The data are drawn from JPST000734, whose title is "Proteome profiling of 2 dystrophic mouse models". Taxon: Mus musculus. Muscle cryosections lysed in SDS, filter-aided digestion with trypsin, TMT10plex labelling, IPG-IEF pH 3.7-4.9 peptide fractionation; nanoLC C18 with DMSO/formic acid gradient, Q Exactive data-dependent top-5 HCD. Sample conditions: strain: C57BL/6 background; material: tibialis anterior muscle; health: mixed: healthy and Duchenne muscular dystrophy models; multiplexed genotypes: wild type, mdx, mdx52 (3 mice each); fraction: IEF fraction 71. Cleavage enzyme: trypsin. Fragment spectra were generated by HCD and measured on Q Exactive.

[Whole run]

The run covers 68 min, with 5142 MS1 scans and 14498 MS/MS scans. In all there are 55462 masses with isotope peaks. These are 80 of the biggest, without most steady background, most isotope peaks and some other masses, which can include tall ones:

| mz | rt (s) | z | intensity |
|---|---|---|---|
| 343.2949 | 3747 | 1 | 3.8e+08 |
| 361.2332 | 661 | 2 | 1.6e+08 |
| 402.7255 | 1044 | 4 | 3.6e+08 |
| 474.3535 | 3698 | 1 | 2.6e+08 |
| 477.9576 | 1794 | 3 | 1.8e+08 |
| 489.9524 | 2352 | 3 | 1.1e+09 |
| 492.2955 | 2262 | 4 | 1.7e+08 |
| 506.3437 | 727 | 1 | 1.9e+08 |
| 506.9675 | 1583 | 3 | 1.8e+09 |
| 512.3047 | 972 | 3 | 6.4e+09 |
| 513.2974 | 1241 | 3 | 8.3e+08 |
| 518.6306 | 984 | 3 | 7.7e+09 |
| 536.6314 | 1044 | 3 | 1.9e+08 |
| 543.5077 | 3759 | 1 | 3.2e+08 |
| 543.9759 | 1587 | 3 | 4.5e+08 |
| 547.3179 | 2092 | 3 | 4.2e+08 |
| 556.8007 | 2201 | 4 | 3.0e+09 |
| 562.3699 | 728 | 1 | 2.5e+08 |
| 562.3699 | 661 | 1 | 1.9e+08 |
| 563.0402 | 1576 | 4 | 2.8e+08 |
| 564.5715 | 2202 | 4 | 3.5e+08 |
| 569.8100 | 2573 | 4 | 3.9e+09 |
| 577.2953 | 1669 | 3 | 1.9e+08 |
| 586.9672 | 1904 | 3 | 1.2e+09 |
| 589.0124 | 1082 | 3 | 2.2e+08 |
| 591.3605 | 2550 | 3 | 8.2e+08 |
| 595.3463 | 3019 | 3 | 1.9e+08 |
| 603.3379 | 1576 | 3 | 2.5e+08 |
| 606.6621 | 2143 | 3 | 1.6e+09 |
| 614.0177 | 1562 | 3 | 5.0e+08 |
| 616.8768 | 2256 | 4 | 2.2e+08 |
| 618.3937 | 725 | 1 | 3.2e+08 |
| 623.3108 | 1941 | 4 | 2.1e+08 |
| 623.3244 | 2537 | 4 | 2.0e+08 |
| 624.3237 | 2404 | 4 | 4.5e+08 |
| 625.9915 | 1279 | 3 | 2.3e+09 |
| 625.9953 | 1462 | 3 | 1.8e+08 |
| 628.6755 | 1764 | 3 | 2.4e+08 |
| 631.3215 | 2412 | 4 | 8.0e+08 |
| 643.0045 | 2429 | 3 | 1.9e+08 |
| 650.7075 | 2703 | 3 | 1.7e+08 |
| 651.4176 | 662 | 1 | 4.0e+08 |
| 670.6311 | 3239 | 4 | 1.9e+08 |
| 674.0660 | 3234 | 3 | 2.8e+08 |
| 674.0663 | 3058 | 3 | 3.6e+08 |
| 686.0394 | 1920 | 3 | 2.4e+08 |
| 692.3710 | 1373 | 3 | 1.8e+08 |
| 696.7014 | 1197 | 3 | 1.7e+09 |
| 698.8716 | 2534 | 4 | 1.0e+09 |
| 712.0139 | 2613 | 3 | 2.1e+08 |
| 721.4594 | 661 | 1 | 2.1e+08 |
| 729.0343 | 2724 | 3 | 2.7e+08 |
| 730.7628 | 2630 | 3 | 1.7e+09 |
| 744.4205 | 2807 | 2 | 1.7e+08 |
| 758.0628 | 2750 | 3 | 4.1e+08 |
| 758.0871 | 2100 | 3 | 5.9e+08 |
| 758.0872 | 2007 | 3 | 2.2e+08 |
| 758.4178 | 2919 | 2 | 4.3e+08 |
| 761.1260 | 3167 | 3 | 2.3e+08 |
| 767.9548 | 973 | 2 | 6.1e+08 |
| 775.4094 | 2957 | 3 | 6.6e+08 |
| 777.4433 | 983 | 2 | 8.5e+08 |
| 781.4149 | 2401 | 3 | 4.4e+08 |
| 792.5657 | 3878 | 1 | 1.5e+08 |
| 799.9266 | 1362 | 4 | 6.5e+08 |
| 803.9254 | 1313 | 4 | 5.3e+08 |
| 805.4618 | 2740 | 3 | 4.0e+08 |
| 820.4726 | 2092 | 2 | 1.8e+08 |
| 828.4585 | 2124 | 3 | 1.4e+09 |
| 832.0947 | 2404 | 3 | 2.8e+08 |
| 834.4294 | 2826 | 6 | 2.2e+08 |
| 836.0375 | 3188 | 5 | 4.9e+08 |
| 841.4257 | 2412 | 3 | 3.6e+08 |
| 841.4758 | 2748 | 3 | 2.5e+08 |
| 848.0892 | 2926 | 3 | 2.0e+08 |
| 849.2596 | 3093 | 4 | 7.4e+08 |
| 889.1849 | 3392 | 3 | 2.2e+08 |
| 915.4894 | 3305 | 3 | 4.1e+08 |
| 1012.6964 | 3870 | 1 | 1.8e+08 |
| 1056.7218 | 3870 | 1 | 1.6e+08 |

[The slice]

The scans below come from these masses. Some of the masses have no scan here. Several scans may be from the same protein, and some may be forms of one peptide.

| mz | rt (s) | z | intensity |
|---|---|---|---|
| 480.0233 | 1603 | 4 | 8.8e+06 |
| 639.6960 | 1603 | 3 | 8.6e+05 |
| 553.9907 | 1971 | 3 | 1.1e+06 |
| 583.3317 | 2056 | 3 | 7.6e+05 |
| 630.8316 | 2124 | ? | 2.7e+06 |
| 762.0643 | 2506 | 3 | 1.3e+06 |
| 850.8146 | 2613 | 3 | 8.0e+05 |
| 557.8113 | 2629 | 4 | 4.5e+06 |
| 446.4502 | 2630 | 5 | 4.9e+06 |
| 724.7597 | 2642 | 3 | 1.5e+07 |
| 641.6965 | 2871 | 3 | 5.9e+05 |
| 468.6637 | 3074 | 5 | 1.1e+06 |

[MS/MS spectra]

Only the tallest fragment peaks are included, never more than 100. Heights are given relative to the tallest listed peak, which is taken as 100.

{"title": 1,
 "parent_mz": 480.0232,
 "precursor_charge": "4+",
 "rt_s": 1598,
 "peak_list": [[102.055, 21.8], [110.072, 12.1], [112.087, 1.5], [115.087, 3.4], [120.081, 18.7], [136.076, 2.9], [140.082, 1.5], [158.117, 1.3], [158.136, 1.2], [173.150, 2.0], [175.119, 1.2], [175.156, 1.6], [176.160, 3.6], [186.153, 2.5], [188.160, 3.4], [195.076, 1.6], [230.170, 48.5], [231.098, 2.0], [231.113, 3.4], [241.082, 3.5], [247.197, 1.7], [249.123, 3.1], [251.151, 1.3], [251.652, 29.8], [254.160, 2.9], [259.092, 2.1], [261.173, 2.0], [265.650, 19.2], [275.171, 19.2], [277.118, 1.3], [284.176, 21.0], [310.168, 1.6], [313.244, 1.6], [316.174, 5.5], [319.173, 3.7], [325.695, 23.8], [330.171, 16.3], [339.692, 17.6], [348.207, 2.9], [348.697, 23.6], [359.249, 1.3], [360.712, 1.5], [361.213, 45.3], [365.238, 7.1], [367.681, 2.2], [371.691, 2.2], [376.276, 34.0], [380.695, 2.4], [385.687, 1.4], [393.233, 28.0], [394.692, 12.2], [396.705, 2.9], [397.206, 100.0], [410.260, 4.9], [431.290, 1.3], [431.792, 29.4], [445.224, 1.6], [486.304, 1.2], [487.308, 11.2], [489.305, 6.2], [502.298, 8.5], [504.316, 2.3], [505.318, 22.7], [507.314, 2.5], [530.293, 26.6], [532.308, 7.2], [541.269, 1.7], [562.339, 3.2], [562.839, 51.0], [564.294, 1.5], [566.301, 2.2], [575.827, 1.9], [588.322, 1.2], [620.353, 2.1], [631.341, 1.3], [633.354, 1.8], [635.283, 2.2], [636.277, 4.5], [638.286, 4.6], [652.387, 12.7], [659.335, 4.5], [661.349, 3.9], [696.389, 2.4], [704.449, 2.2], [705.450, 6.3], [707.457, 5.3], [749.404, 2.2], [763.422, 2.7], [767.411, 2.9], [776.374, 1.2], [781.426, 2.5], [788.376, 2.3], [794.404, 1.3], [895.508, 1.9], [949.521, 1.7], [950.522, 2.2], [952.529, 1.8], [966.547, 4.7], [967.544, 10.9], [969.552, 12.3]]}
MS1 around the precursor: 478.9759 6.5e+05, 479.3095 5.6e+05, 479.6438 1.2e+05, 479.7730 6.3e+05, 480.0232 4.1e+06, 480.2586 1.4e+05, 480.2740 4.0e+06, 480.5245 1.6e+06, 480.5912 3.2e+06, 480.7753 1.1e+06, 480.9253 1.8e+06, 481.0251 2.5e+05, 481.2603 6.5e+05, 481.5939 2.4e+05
Plausible peptides: {"(+229.16)-YREN(+0.98)FDK(+229.16)EK(+229.16)": "almost certain"}
Fragment annotation:
b4++: 397.206
y5++: 562.839
whole tag: 230.170
y1: 376.276
y3++: 431.792
b1: 393.233
y2: 505.318
E immonium: 102.055
b2++: 275.171
F immonium: 120.081
b3++: 339.692
y2-H2O: 487.308
b2-NH3: 532.308
a1: 365.238
y4++: 489.305
b3-NH3: 661.349
Y immonium: 136.076
internal FDK(+229.16)E: 749.404
y6++: 620.353
R-NH3 immonium: 112.087
y1-NH3: 359.249
b4-NH3: 776.374

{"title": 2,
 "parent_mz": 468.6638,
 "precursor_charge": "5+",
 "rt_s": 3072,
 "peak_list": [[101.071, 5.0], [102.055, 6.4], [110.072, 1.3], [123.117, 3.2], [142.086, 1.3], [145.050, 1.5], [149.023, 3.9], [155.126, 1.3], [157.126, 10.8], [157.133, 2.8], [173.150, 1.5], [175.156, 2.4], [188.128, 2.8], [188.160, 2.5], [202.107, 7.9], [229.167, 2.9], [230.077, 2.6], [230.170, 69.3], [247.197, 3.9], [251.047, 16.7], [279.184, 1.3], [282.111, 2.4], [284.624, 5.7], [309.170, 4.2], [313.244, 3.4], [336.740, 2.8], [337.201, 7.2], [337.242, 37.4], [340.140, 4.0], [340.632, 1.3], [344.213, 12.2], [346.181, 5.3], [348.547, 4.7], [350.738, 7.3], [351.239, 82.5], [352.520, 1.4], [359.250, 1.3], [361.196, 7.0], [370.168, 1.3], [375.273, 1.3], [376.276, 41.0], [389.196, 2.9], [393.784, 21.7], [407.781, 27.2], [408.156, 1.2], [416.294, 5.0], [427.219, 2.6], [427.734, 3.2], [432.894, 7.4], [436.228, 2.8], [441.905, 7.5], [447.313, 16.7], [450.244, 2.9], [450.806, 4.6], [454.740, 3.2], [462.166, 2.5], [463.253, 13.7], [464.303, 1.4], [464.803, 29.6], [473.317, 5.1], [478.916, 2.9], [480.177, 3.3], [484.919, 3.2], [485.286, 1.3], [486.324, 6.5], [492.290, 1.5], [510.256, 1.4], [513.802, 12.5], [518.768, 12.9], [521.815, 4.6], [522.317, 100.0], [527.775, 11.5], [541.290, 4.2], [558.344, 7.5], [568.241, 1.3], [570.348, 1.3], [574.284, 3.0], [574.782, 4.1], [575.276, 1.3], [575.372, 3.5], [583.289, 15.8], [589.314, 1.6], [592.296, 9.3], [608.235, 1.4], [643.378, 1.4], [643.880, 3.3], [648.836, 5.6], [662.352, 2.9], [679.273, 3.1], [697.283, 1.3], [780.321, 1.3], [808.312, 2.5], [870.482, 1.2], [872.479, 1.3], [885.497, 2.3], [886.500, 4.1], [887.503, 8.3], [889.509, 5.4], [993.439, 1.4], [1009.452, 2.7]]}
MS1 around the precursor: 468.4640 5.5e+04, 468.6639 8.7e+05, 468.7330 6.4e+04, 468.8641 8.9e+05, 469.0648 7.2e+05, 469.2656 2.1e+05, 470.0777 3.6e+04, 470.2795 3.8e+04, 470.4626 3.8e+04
Plausible peptides: unassigned

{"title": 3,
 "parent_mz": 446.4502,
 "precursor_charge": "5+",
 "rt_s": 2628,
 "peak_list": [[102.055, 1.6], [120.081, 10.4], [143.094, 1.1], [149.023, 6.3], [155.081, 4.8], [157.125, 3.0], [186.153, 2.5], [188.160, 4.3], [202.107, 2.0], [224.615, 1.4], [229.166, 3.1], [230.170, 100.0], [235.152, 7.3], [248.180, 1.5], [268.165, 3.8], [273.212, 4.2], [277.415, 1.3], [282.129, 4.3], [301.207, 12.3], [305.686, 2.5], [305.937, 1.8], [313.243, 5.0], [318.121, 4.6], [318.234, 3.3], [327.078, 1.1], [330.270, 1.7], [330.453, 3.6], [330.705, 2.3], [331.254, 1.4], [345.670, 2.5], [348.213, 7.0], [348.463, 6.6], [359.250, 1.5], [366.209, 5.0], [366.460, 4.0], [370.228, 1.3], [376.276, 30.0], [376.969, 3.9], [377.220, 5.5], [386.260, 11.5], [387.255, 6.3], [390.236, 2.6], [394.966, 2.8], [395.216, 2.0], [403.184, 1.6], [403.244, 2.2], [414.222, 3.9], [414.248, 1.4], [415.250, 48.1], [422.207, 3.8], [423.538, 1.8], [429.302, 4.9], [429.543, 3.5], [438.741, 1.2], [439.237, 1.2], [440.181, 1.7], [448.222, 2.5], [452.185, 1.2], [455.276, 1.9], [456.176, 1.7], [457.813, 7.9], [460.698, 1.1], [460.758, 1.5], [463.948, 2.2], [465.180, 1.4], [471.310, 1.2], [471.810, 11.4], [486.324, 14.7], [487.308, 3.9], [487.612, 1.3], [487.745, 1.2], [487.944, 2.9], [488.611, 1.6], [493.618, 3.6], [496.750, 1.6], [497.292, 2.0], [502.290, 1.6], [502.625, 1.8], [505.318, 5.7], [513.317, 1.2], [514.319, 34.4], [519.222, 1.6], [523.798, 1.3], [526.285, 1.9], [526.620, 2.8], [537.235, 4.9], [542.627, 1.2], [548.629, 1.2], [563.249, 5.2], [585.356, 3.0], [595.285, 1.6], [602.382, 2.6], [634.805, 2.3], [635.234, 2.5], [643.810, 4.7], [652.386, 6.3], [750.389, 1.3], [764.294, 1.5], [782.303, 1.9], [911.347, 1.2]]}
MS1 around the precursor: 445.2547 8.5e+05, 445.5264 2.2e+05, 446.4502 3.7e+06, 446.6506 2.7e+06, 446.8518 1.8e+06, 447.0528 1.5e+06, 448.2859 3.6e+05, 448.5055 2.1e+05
Plausible peptides: {"(+229.16)-ANVAK(+229.16)PGLVDDFEK(+229.16) and a calcium ion in place of two protons (+37.947 Da), position not fixed by the fragments": "highly likely"}
Fragment annotation:
whole tag: 230.170
b2: 415.250
b3: 514.319
y1: 376.276
a3: 486.324
b1: 301.207
b5++: 471.810
F immonium: 120.081
a2: 387.255
y3: 652.386
y2: 505.318
y9++: 643.810
a1: 273.212
y2-H2O: 487.308
internal PGL: 268.165
b4: 585.356
internal PGLVDD(+37.95): 635.234
y9-H2O++: 634.805
b3-NH3: 497.292
y4++: 403.184
E immonium: 102.055
y8++: 595.285
y1-NH3: 359.250
y10+++: 548.629
y5-NH3++: 452.185
y5++: 460.698

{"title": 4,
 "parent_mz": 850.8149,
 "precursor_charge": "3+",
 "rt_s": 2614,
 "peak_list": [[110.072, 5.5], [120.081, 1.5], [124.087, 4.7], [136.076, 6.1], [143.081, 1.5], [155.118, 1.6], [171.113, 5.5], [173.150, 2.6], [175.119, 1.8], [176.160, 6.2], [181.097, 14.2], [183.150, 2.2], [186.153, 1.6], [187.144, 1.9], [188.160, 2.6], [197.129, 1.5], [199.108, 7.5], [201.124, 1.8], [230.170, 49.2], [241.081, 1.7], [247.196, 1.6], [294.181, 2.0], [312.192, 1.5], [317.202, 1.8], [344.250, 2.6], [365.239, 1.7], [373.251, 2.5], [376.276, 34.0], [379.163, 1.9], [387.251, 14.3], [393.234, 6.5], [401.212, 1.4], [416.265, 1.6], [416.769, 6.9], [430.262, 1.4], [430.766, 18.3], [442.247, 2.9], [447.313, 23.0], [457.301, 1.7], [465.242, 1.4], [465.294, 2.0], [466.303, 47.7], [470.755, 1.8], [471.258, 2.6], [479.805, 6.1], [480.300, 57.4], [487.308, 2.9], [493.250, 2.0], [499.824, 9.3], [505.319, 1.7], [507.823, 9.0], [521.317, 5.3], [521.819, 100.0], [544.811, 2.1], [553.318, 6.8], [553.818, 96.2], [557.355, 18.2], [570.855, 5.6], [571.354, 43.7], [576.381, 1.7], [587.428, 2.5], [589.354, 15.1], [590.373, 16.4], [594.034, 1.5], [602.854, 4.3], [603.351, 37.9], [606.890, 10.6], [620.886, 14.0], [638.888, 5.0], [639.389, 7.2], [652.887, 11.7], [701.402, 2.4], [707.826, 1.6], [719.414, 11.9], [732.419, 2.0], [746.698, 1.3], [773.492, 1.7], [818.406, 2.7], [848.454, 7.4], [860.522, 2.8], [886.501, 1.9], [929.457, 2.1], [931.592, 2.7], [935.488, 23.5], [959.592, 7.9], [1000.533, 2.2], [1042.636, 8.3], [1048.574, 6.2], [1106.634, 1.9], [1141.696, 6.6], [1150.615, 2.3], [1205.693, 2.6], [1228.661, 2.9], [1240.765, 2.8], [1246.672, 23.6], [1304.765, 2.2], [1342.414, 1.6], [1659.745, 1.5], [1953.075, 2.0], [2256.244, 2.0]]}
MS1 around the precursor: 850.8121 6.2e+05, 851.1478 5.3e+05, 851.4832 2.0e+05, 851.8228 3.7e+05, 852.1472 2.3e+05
Plausible peptides: {"(+229.16)-K(+229.16)GESVM(+15.99)VVPTLSEEE(+14.02)AK(+229.16)": "highly likely"}
Fragment annotation:
b6++: 553.818
b5++: 480.300
whole tag: 230.170
b7++: 603.351
y1: 376.276
y9: 1246.672
y6: 935.488
y2: 447.313
b4++: 430.766
y3: 590.373
b3++: 387.251
internal PT-H2O: 181.097
y4: 719.414
b8++: 652.887
b6-CH4SO: 1042.636
b5: 959.592
internal PT: 199.108
y5: 848.454
b7-CH4SO: 1141.696
y7: 1048.574
internal PT-CO: 171.113
y9-H2O: 1228.661
b4: 860.522
b8-CH4SO: 1240.765
a5: 931.592
b7: 1205.693
b1: 587.428
y4-H2O: 701.402
b8: 1304.765
b6-H2O++: 544.811
internal PTL-H2O: 294.181
b6: 1106.634
internal LS: 201.124
b3: 773.492
internal VP: 197.129
internal PTL: 312.192

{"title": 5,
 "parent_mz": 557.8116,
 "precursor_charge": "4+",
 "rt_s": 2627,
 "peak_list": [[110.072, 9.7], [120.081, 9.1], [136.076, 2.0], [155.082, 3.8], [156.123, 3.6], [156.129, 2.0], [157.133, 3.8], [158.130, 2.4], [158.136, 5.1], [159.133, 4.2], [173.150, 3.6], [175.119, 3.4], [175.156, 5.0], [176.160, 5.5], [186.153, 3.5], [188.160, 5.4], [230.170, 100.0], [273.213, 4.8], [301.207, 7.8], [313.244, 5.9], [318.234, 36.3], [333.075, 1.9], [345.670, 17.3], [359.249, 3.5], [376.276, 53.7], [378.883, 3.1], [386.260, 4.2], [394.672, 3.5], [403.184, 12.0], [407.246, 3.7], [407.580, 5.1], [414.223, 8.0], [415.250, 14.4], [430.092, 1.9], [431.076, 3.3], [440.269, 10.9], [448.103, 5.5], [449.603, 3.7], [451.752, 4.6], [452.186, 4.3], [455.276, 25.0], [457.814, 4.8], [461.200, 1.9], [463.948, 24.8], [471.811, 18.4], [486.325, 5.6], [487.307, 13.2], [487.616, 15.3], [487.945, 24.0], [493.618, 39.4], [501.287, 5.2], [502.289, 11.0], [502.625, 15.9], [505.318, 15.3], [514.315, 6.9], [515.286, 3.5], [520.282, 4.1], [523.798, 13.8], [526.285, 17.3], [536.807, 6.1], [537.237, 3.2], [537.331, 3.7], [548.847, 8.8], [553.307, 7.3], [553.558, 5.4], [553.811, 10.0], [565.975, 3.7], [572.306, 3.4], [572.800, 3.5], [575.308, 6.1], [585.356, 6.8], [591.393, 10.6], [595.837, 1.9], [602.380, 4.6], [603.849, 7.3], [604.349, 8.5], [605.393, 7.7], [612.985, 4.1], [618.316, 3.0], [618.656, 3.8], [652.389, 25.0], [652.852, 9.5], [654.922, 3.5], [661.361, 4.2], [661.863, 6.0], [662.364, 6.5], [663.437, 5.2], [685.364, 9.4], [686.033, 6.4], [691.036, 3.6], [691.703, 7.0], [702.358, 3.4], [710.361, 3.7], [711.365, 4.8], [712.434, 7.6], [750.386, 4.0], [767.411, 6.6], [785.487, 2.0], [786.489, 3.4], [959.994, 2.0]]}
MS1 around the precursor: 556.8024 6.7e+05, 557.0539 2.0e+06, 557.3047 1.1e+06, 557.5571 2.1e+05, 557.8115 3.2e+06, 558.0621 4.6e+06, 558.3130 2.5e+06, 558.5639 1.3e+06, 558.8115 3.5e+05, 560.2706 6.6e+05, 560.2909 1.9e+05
Same neutral mass as scan 3, at another charge and at about the same time. The peaks in common include that scan's b2, b3, b4, b5++, y1, y2, y3 and y4++.
Plausible peptides: {"(+229.16)-ANVAK(+229.16)PGLVDDFEK(+229.16) plus a calcium ion in place of two protons (+37.947 Da), site not determined": "highly likely"}
Fragment annotation:
whole tag: 230.170
y1: 376.276
y3: 652.389
b5++: 471.811
y2: 505.318
b2: 415.250
y2-H2O: 487.307
y4++: 403.184
precursor-NH3++++ iso1: 553.811
F immonium: 120.081
b7++: 548.847
b1: 301.207
b8++: 605.393
b10++: 712.434
precursor-H2O++++: 553.307
b3: 514.315
b4: 585.356
a3: 486.325
precursor-NH3++++: 553.558
a1: 273.213
y5-NH3++: 452.186
y1-NH3: 359.249
b9++: 654.922
y4-NH3++: 394.672
y11+++: 572.306
internal D(+37.95)FE: 430.092

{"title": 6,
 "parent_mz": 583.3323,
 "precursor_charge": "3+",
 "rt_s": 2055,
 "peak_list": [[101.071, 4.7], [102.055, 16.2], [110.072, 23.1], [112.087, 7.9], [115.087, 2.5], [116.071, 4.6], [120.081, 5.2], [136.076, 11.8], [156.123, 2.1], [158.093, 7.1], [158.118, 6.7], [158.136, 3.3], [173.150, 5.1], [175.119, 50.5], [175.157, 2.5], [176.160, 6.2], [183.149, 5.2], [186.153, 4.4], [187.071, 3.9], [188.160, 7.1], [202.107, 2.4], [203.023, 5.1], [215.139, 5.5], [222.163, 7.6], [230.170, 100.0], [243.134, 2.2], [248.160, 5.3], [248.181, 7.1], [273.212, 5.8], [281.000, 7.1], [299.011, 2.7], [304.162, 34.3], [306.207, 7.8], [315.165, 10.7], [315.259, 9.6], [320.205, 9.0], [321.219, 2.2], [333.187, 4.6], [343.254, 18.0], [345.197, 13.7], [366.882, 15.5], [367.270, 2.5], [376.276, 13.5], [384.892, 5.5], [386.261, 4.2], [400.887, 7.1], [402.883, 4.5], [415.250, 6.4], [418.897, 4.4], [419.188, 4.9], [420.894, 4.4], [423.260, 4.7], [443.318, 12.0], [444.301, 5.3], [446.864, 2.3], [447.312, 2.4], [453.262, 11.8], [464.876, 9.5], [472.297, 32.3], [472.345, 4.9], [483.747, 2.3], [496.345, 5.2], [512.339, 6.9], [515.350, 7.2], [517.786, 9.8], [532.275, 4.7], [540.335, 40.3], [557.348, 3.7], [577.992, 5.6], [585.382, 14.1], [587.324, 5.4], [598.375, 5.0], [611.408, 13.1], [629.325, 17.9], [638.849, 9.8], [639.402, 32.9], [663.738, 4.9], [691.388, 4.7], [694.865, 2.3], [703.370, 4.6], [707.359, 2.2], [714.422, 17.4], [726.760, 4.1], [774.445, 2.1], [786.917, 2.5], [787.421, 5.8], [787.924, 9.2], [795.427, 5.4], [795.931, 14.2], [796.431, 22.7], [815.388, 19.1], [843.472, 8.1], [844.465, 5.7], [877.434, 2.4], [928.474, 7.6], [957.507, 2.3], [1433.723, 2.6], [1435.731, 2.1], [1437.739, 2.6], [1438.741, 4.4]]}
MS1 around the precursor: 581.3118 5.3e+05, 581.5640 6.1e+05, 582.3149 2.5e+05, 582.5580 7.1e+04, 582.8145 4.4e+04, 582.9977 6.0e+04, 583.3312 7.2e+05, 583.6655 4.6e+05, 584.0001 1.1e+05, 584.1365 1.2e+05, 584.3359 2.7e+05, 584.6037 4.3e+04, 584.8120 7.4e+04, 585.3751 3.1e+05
Plausible peptides: {"(+229.16)-LELEENQMK(+229.16)R": "almost certain"}
Fragment annotation:
whole tag: 230.170
y1: 175.119
b2: 472.297
b1: 343.254
b4: 714.422
E immonium: 102.055
b3: 585.382
y5++: 453.262
y8++: 638.849
y6++: 517.786
a1: 315.259
b5: 843.472
R-NH3 immonium: 112.087
y2-NH3: 515.350
y1-NH3: 158.093
a2: 444.301
Q immonium: 101.071
y9++: 703.370
y9-NH3++: 694.865
b6: 957.507
y4-NH3: 774.445

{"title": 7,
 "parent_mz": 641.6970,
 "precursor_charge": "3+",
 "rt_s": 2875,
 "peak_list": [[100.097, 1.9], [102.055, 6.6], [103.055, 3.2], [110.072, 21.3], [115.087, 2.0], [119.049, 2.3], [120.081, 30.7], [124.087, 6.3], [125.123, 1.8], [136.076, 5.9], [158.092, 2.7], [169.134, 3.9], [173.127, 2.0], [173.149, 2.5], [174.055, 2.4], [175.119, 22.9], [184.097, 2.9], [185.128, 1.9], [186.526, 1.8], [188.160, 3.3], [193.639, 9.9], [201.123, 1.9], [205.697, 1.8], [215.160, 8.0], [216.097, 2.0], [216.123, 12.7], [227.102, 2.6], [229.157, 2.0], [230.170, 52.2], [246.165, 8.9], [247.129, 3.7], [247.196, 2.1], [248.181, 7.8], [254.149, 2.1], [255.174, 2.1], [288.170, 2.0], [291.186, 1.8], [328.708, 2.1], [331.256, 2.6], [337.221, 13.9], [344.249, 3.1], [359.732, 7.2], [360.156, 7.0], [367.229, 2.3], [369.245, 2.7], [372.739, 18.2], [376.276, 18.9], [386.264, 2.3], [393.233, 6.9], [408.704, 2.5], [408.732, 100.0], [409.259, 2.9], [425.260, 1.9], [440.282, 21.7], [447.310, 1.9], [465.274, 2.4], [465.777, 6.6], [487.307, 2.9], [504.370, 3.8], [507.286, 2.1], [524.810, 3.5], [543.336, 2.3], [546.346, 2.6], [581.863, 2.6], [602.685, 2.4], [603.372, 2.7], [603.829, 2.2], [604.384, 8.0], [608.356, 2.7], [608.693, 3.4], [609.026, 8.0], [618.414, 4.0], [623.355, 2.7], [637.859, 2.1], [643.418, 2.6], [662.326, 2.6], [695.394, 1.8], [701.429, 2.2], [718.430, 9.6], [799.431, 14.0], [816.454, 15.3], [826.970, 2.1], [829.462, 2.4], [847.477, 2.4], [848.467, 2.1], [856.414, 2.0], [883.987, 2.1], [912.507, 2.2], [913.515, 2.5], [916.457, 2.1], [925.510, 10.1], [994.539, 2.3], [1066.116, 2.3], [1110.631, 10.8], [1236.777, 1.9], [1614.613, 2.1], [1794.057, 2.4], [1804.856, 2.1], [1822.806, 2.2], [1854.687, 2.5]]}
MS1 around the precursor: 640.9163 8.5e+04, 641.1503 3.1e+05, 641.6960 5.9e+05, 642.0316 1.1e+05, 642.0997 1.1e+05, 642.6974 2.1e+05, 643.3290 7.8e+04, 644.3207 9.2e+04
Plausible peptides: {"(+229.16)-RAPFDLFENK(+100.02)K(+229.16)": "highly likely"}
Fragment annotation:
b5++: 408.732
whole tag: 230.170
F immonium: 120.081
b2-NH3: 440.282
y1: 376.276
b5: 816.454
b5-NH3: 799.431
b1++: 193.639
y3: 718.430
y2: 604.384
internal PFD: 360.156
E immonium: 102.055
b6-NH3 iso1: 913.515
y4: 847.477
y4-H2O: 829.462
b6++: 465.274
y5: 994.539
b6-NH3: 912.507
b4: 701.429
b2++: 229.157

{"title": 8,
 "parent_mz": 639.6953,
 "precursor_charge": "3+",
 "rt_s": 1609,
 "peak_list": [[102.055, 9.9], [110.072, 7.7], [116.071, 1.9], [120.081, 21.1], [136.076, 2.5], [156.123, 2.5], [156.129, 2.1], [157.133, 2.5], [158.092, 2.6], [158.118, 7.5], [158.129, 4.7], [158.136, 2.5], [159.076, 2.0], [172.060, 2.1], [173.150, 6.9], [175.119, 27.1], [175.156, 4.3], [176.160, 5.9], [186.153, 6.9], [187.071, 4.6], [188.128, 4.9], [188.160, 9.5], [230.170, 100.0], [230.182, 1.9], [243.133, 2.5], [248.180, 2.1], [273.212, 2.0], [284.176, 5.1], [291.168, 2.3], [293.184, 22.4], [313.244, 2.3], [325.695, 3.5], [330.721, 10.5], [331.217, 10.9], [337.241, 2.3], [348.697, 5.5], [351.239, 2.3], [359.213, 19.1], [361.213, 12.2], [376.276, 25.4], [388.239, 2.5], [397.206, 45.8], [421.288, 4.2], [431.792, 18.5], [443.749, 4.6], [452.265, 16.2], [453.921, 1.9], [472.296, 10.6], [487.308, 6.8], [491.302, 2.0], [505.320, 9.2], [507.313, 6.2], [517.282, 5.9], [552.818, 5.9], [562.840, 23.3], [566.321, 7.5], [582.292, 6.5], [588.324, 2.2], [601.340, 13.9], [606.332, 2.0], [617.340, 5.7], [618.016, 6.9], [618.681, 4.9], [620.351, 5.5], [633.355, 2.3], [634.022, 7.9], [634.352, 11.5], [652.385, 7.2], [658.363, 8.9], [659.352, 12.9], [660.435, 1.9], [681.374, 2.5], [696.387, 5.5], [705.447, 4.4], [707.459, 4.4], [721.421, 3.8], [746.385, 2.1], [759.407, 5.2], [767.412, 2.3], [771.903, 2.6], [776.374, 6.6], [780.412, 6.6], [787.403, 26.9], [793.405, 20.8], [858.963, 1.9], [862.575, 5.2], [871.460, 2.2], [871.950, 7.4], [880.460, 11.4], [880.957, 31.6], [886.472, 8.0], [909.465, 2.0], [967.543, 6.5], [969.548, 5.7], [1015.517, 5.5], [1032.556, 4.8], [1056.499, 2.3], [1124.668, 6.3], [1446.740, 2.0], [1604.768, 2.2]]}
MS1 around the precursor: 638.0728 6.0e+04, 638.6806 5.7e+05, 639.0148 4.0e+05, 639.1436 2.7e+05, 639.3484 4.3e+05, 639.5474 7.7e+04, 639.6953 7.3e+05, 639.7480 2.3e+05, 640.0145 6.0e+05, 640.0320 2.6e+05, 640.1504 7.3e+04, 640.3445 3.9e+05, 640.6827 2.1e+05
Same neutral mass as scan 1, in a different charge state and at about the same time. Recurring here: that scan's b4++, y1, y2, y3++, y5++ and y6++.
Plausible peptides: {"(+229.16)-YREN(+0.98)FDK(+229.16)EK(+229.16)": "almost certain"}
Fragment annotation:
whole tag: 230.170
b4++: 397.206
y1: 376.276
y5++: 562.840
F immonium: 120.081
b4: 793.405
y3++: 431.792
precursor-NH3+++ iso1: 634.352
E immonium: 102.055
y2: 505.320
precursor-NH3+++: 634.022
y2-H2O: 487.308
b4-NH3: 776.374
y5: 1124.668
y6++: 620.351
y3: 862.575
Y immonium: 136.076

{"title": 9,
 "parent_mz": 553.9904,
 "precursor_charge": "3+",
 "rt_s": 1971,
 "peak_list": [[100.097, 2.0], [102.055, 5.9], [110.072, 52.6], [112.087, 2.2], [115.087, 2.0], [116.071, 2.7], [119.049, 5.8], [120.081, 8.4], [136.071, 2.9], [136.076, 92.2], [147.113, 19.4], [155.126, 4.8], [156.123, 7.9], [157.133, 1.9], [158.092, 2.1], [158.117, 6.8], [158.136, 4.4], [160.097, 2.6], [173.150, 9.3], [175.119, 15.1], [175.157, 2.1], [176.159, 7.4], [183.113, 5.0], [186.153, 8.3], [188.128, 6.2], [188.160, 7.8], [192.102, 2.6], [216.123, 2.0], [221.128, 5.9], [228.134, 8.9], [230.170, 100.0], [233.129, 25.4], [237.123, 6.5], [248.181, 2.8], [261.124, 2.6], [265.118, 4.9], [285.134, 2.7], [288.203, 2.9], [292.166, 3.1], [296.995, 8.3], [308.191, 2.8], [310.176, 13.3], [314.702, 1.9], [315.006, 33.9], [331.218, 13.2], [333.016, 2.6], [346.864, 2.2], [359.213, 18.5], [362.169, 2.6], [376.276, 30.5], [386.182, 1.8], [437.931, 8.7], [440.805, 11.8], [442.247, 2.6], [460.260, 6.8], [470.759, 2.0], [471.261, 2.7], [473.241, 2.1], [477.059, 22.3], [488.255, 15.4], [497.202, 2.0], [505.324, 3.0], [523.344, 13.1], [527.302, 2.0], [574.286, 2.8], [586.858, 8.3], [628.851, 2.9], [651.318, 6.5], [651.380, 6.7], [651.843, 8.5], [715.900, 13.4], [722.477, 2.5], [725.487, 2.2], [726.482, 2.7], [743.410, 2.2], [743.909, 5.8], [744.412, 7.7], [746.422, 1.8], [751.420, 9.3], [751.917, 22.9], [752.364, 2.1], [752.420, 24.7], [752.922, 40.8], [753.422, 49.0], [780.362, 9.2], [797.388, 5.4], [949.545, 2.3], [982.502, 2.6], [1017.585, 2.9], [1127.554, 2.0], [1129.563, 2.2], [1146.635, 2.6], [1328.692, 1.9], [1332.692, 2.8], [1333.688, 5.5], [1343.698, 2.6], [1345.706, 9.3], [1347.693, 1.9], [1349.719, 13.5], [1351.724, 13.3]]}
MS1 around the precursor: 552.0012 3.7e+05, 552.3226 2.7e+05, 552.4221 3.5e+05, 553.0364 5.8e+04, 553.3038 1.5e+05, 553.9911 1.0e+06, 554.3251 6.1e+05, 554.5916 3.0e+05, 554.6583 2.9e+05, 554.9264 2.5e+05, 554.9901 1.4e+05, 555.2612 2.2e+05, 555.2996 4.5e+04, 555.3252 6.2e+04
Plausible peptides: {"(+229.16)-EEYEK(+229.16)FK(+229.16)": "almost certain"}
Fragment annotation:
whole tag: 230.170
Y immonium: 136.076
y1: 376.276
b1: 359.213
b2: 488.255
a1: 331.218
y2: 523.344
y3++: 440.805
b4: 780.362
F immonium: 120.081
y5++: 586.858
a2: 460.260
y6++: 651.380
b3: 651.318
E immonium: 102.055
y4++: 505.324
a4: 752.364

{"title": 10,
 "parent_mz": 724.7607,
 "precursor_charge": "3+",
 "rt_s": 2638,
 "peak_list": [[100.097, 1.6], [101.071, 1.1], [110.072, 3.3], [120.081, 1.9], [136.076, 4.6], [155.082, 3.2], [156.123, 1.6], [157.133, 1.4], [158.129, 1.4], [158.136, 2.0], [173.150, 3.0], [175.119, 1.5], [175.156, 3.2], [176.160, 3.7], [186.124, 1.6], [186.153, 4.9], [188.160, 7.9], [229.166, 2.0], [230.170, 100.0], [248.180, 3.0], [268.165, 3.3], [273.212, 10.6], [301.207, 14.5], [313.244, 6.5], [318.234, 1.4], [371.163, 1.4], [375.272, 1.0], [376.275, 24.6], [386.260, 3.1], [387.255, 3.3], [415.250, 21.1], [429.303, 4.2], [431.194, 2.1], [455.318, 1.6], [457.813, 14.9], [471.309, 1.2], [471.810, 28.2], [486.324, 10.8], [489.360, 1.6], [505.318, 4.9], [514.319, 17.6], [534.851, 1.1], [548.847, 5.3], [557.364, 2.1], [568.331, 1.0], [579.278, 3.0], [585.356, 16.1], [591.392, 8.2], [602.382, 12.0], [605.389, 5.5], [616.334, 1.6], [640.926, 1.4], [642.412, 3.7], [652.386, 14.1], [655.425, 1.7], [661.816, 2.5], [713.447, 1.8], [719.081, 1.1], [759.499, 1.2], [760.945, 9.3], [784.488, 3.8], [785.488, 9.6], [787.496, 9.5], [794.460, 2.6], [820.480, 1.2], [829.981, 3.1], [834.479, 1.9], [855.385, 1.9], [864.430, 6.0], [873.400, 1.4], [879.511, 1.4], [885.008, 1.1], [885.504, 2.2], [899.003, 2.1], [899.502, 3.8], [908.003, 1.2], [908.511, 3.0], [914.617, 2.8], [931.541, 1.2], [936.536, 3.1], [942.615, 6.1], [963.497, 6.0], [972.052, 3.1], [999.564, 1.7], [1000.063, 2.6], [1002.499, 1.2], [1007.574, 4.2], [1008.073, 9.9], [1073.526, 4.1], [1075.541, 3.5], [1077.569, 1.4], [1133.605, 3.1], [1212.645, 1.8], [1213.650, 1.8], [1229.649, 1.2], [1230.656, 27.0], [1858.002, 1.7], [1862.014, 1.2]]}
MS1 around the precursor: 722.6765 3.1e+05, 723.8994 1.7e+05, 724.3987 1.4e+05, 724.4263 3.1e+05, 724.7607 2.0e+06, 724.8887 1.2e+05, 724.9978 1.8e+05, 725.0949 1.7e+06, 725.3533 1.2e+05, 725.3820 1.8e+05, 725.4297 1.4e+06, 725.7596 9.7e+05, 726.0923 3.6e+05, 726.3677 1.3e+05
Plausible peptides: {"(+229.16)-ANVAK(+229.16)PGLVD(-18.01)DFEK(+229.16)": "about even", "(+229.16)-ANVAK(+229.16)PGLVDD(-18.01)FEK(+229.16)": "about even"}
Too few site-determining ions to place the modification firmly.
Fragment annotation for the first candidate:
whole tag: 230.170
b5++: 471.810
y9: 1230.656
y1: 376.275
b2: 415.250
b3: 514.319
b4: 585.356
b1: 301.207
y3: 652.386
a3: 486.324
a1: 273.212
b11++: 760.945
b5: 942.615
y6: 963.497
y5: 864.430
b8++: 605.389
b7++: 548.847
y2: 505.318
internal AK(+229.16): 429.303
b13++ iso1: 899.502
internal NVAK(+229.16): 642.412
internal PGL: 268.165
a2: 387.255
internal PG: 155.082
y8: 1133.605
y11++: 829.981
y13++: 936.536
internal PGLVD(-18.01)D: 579.278
a5: 914.617
y10++: 794.460
b13++: 899.003
a4: 557.364
F immonium: 120.081
b12++: 834.479
y9-H2O iso1: 1213.650
y9-H2O: 1212.645
internal K(+229.16)P: 455.318
y12++: 879.511
precursor-NH3+++: 719.081
b4-NH3: 568.331

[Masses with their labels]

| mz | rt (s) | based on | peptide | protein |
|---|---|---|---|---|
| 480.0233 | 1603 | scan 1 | (+229.16)-YREN(+0.98)FDK(+229.16)EK(+229.16) | Neb |
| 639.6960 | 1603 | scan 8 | (+229.16)-YREN(+0.98)FDK(+229.16)EK(+229.16) | Neb |
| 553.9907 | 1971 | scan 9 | (+229.16)-EEYEK(+229.16)FK(+229.16) | Neb |
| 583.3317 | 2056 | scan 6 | (+229.16)-LELEENQMK(+229.16)R | Abcf2 |
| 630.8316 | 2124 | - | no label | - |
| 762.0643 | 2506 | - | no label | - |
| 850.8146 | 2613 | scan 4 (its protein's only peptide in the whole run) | (+229.16)-K(+229.16)GESVM(+15.99)VVPTLSEEE(+14.02)AK(+229.16) | Prdx6 (rests on one peptide) |
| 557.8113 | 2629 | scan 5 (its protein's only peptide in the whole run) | (+229.16)-ANVAK(+229.16)PGLVDDFEK(+229.16) with a calcium ion in place of two protons (+37.947 Da); the site is not settled | Atp5pd (rests on one peptide) |
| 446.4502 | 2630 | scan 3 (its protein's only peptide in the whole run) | (+229.16)-ANVAK(+229.16)PGLVDDFEK(+229.16) + a calcium ion in place of two protons (+37.947 Da) (site open) | Atp5pd (rests on one peptide) |
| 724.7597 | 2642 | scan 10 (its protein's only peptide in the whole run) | (+229.16)-ANVAK(+229.16)PGLVD(-18.01)DFEK(+229.16) (site uncertain) | Atp5pd (rests on one peptide) |
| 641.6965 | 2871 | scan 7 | (+229.16)-RAPFDLFENK(+100.02)K(+229.16) | Hsp90ab1 |
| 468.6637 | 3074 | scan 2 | no label | - |

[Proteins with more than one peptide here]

- Scans 1, 8 and 9: 2 peptides of Nebulin (Neb, A0A571BF58). These scans cover residues 5466-5472 and 6554-6562 of its 7523 residues.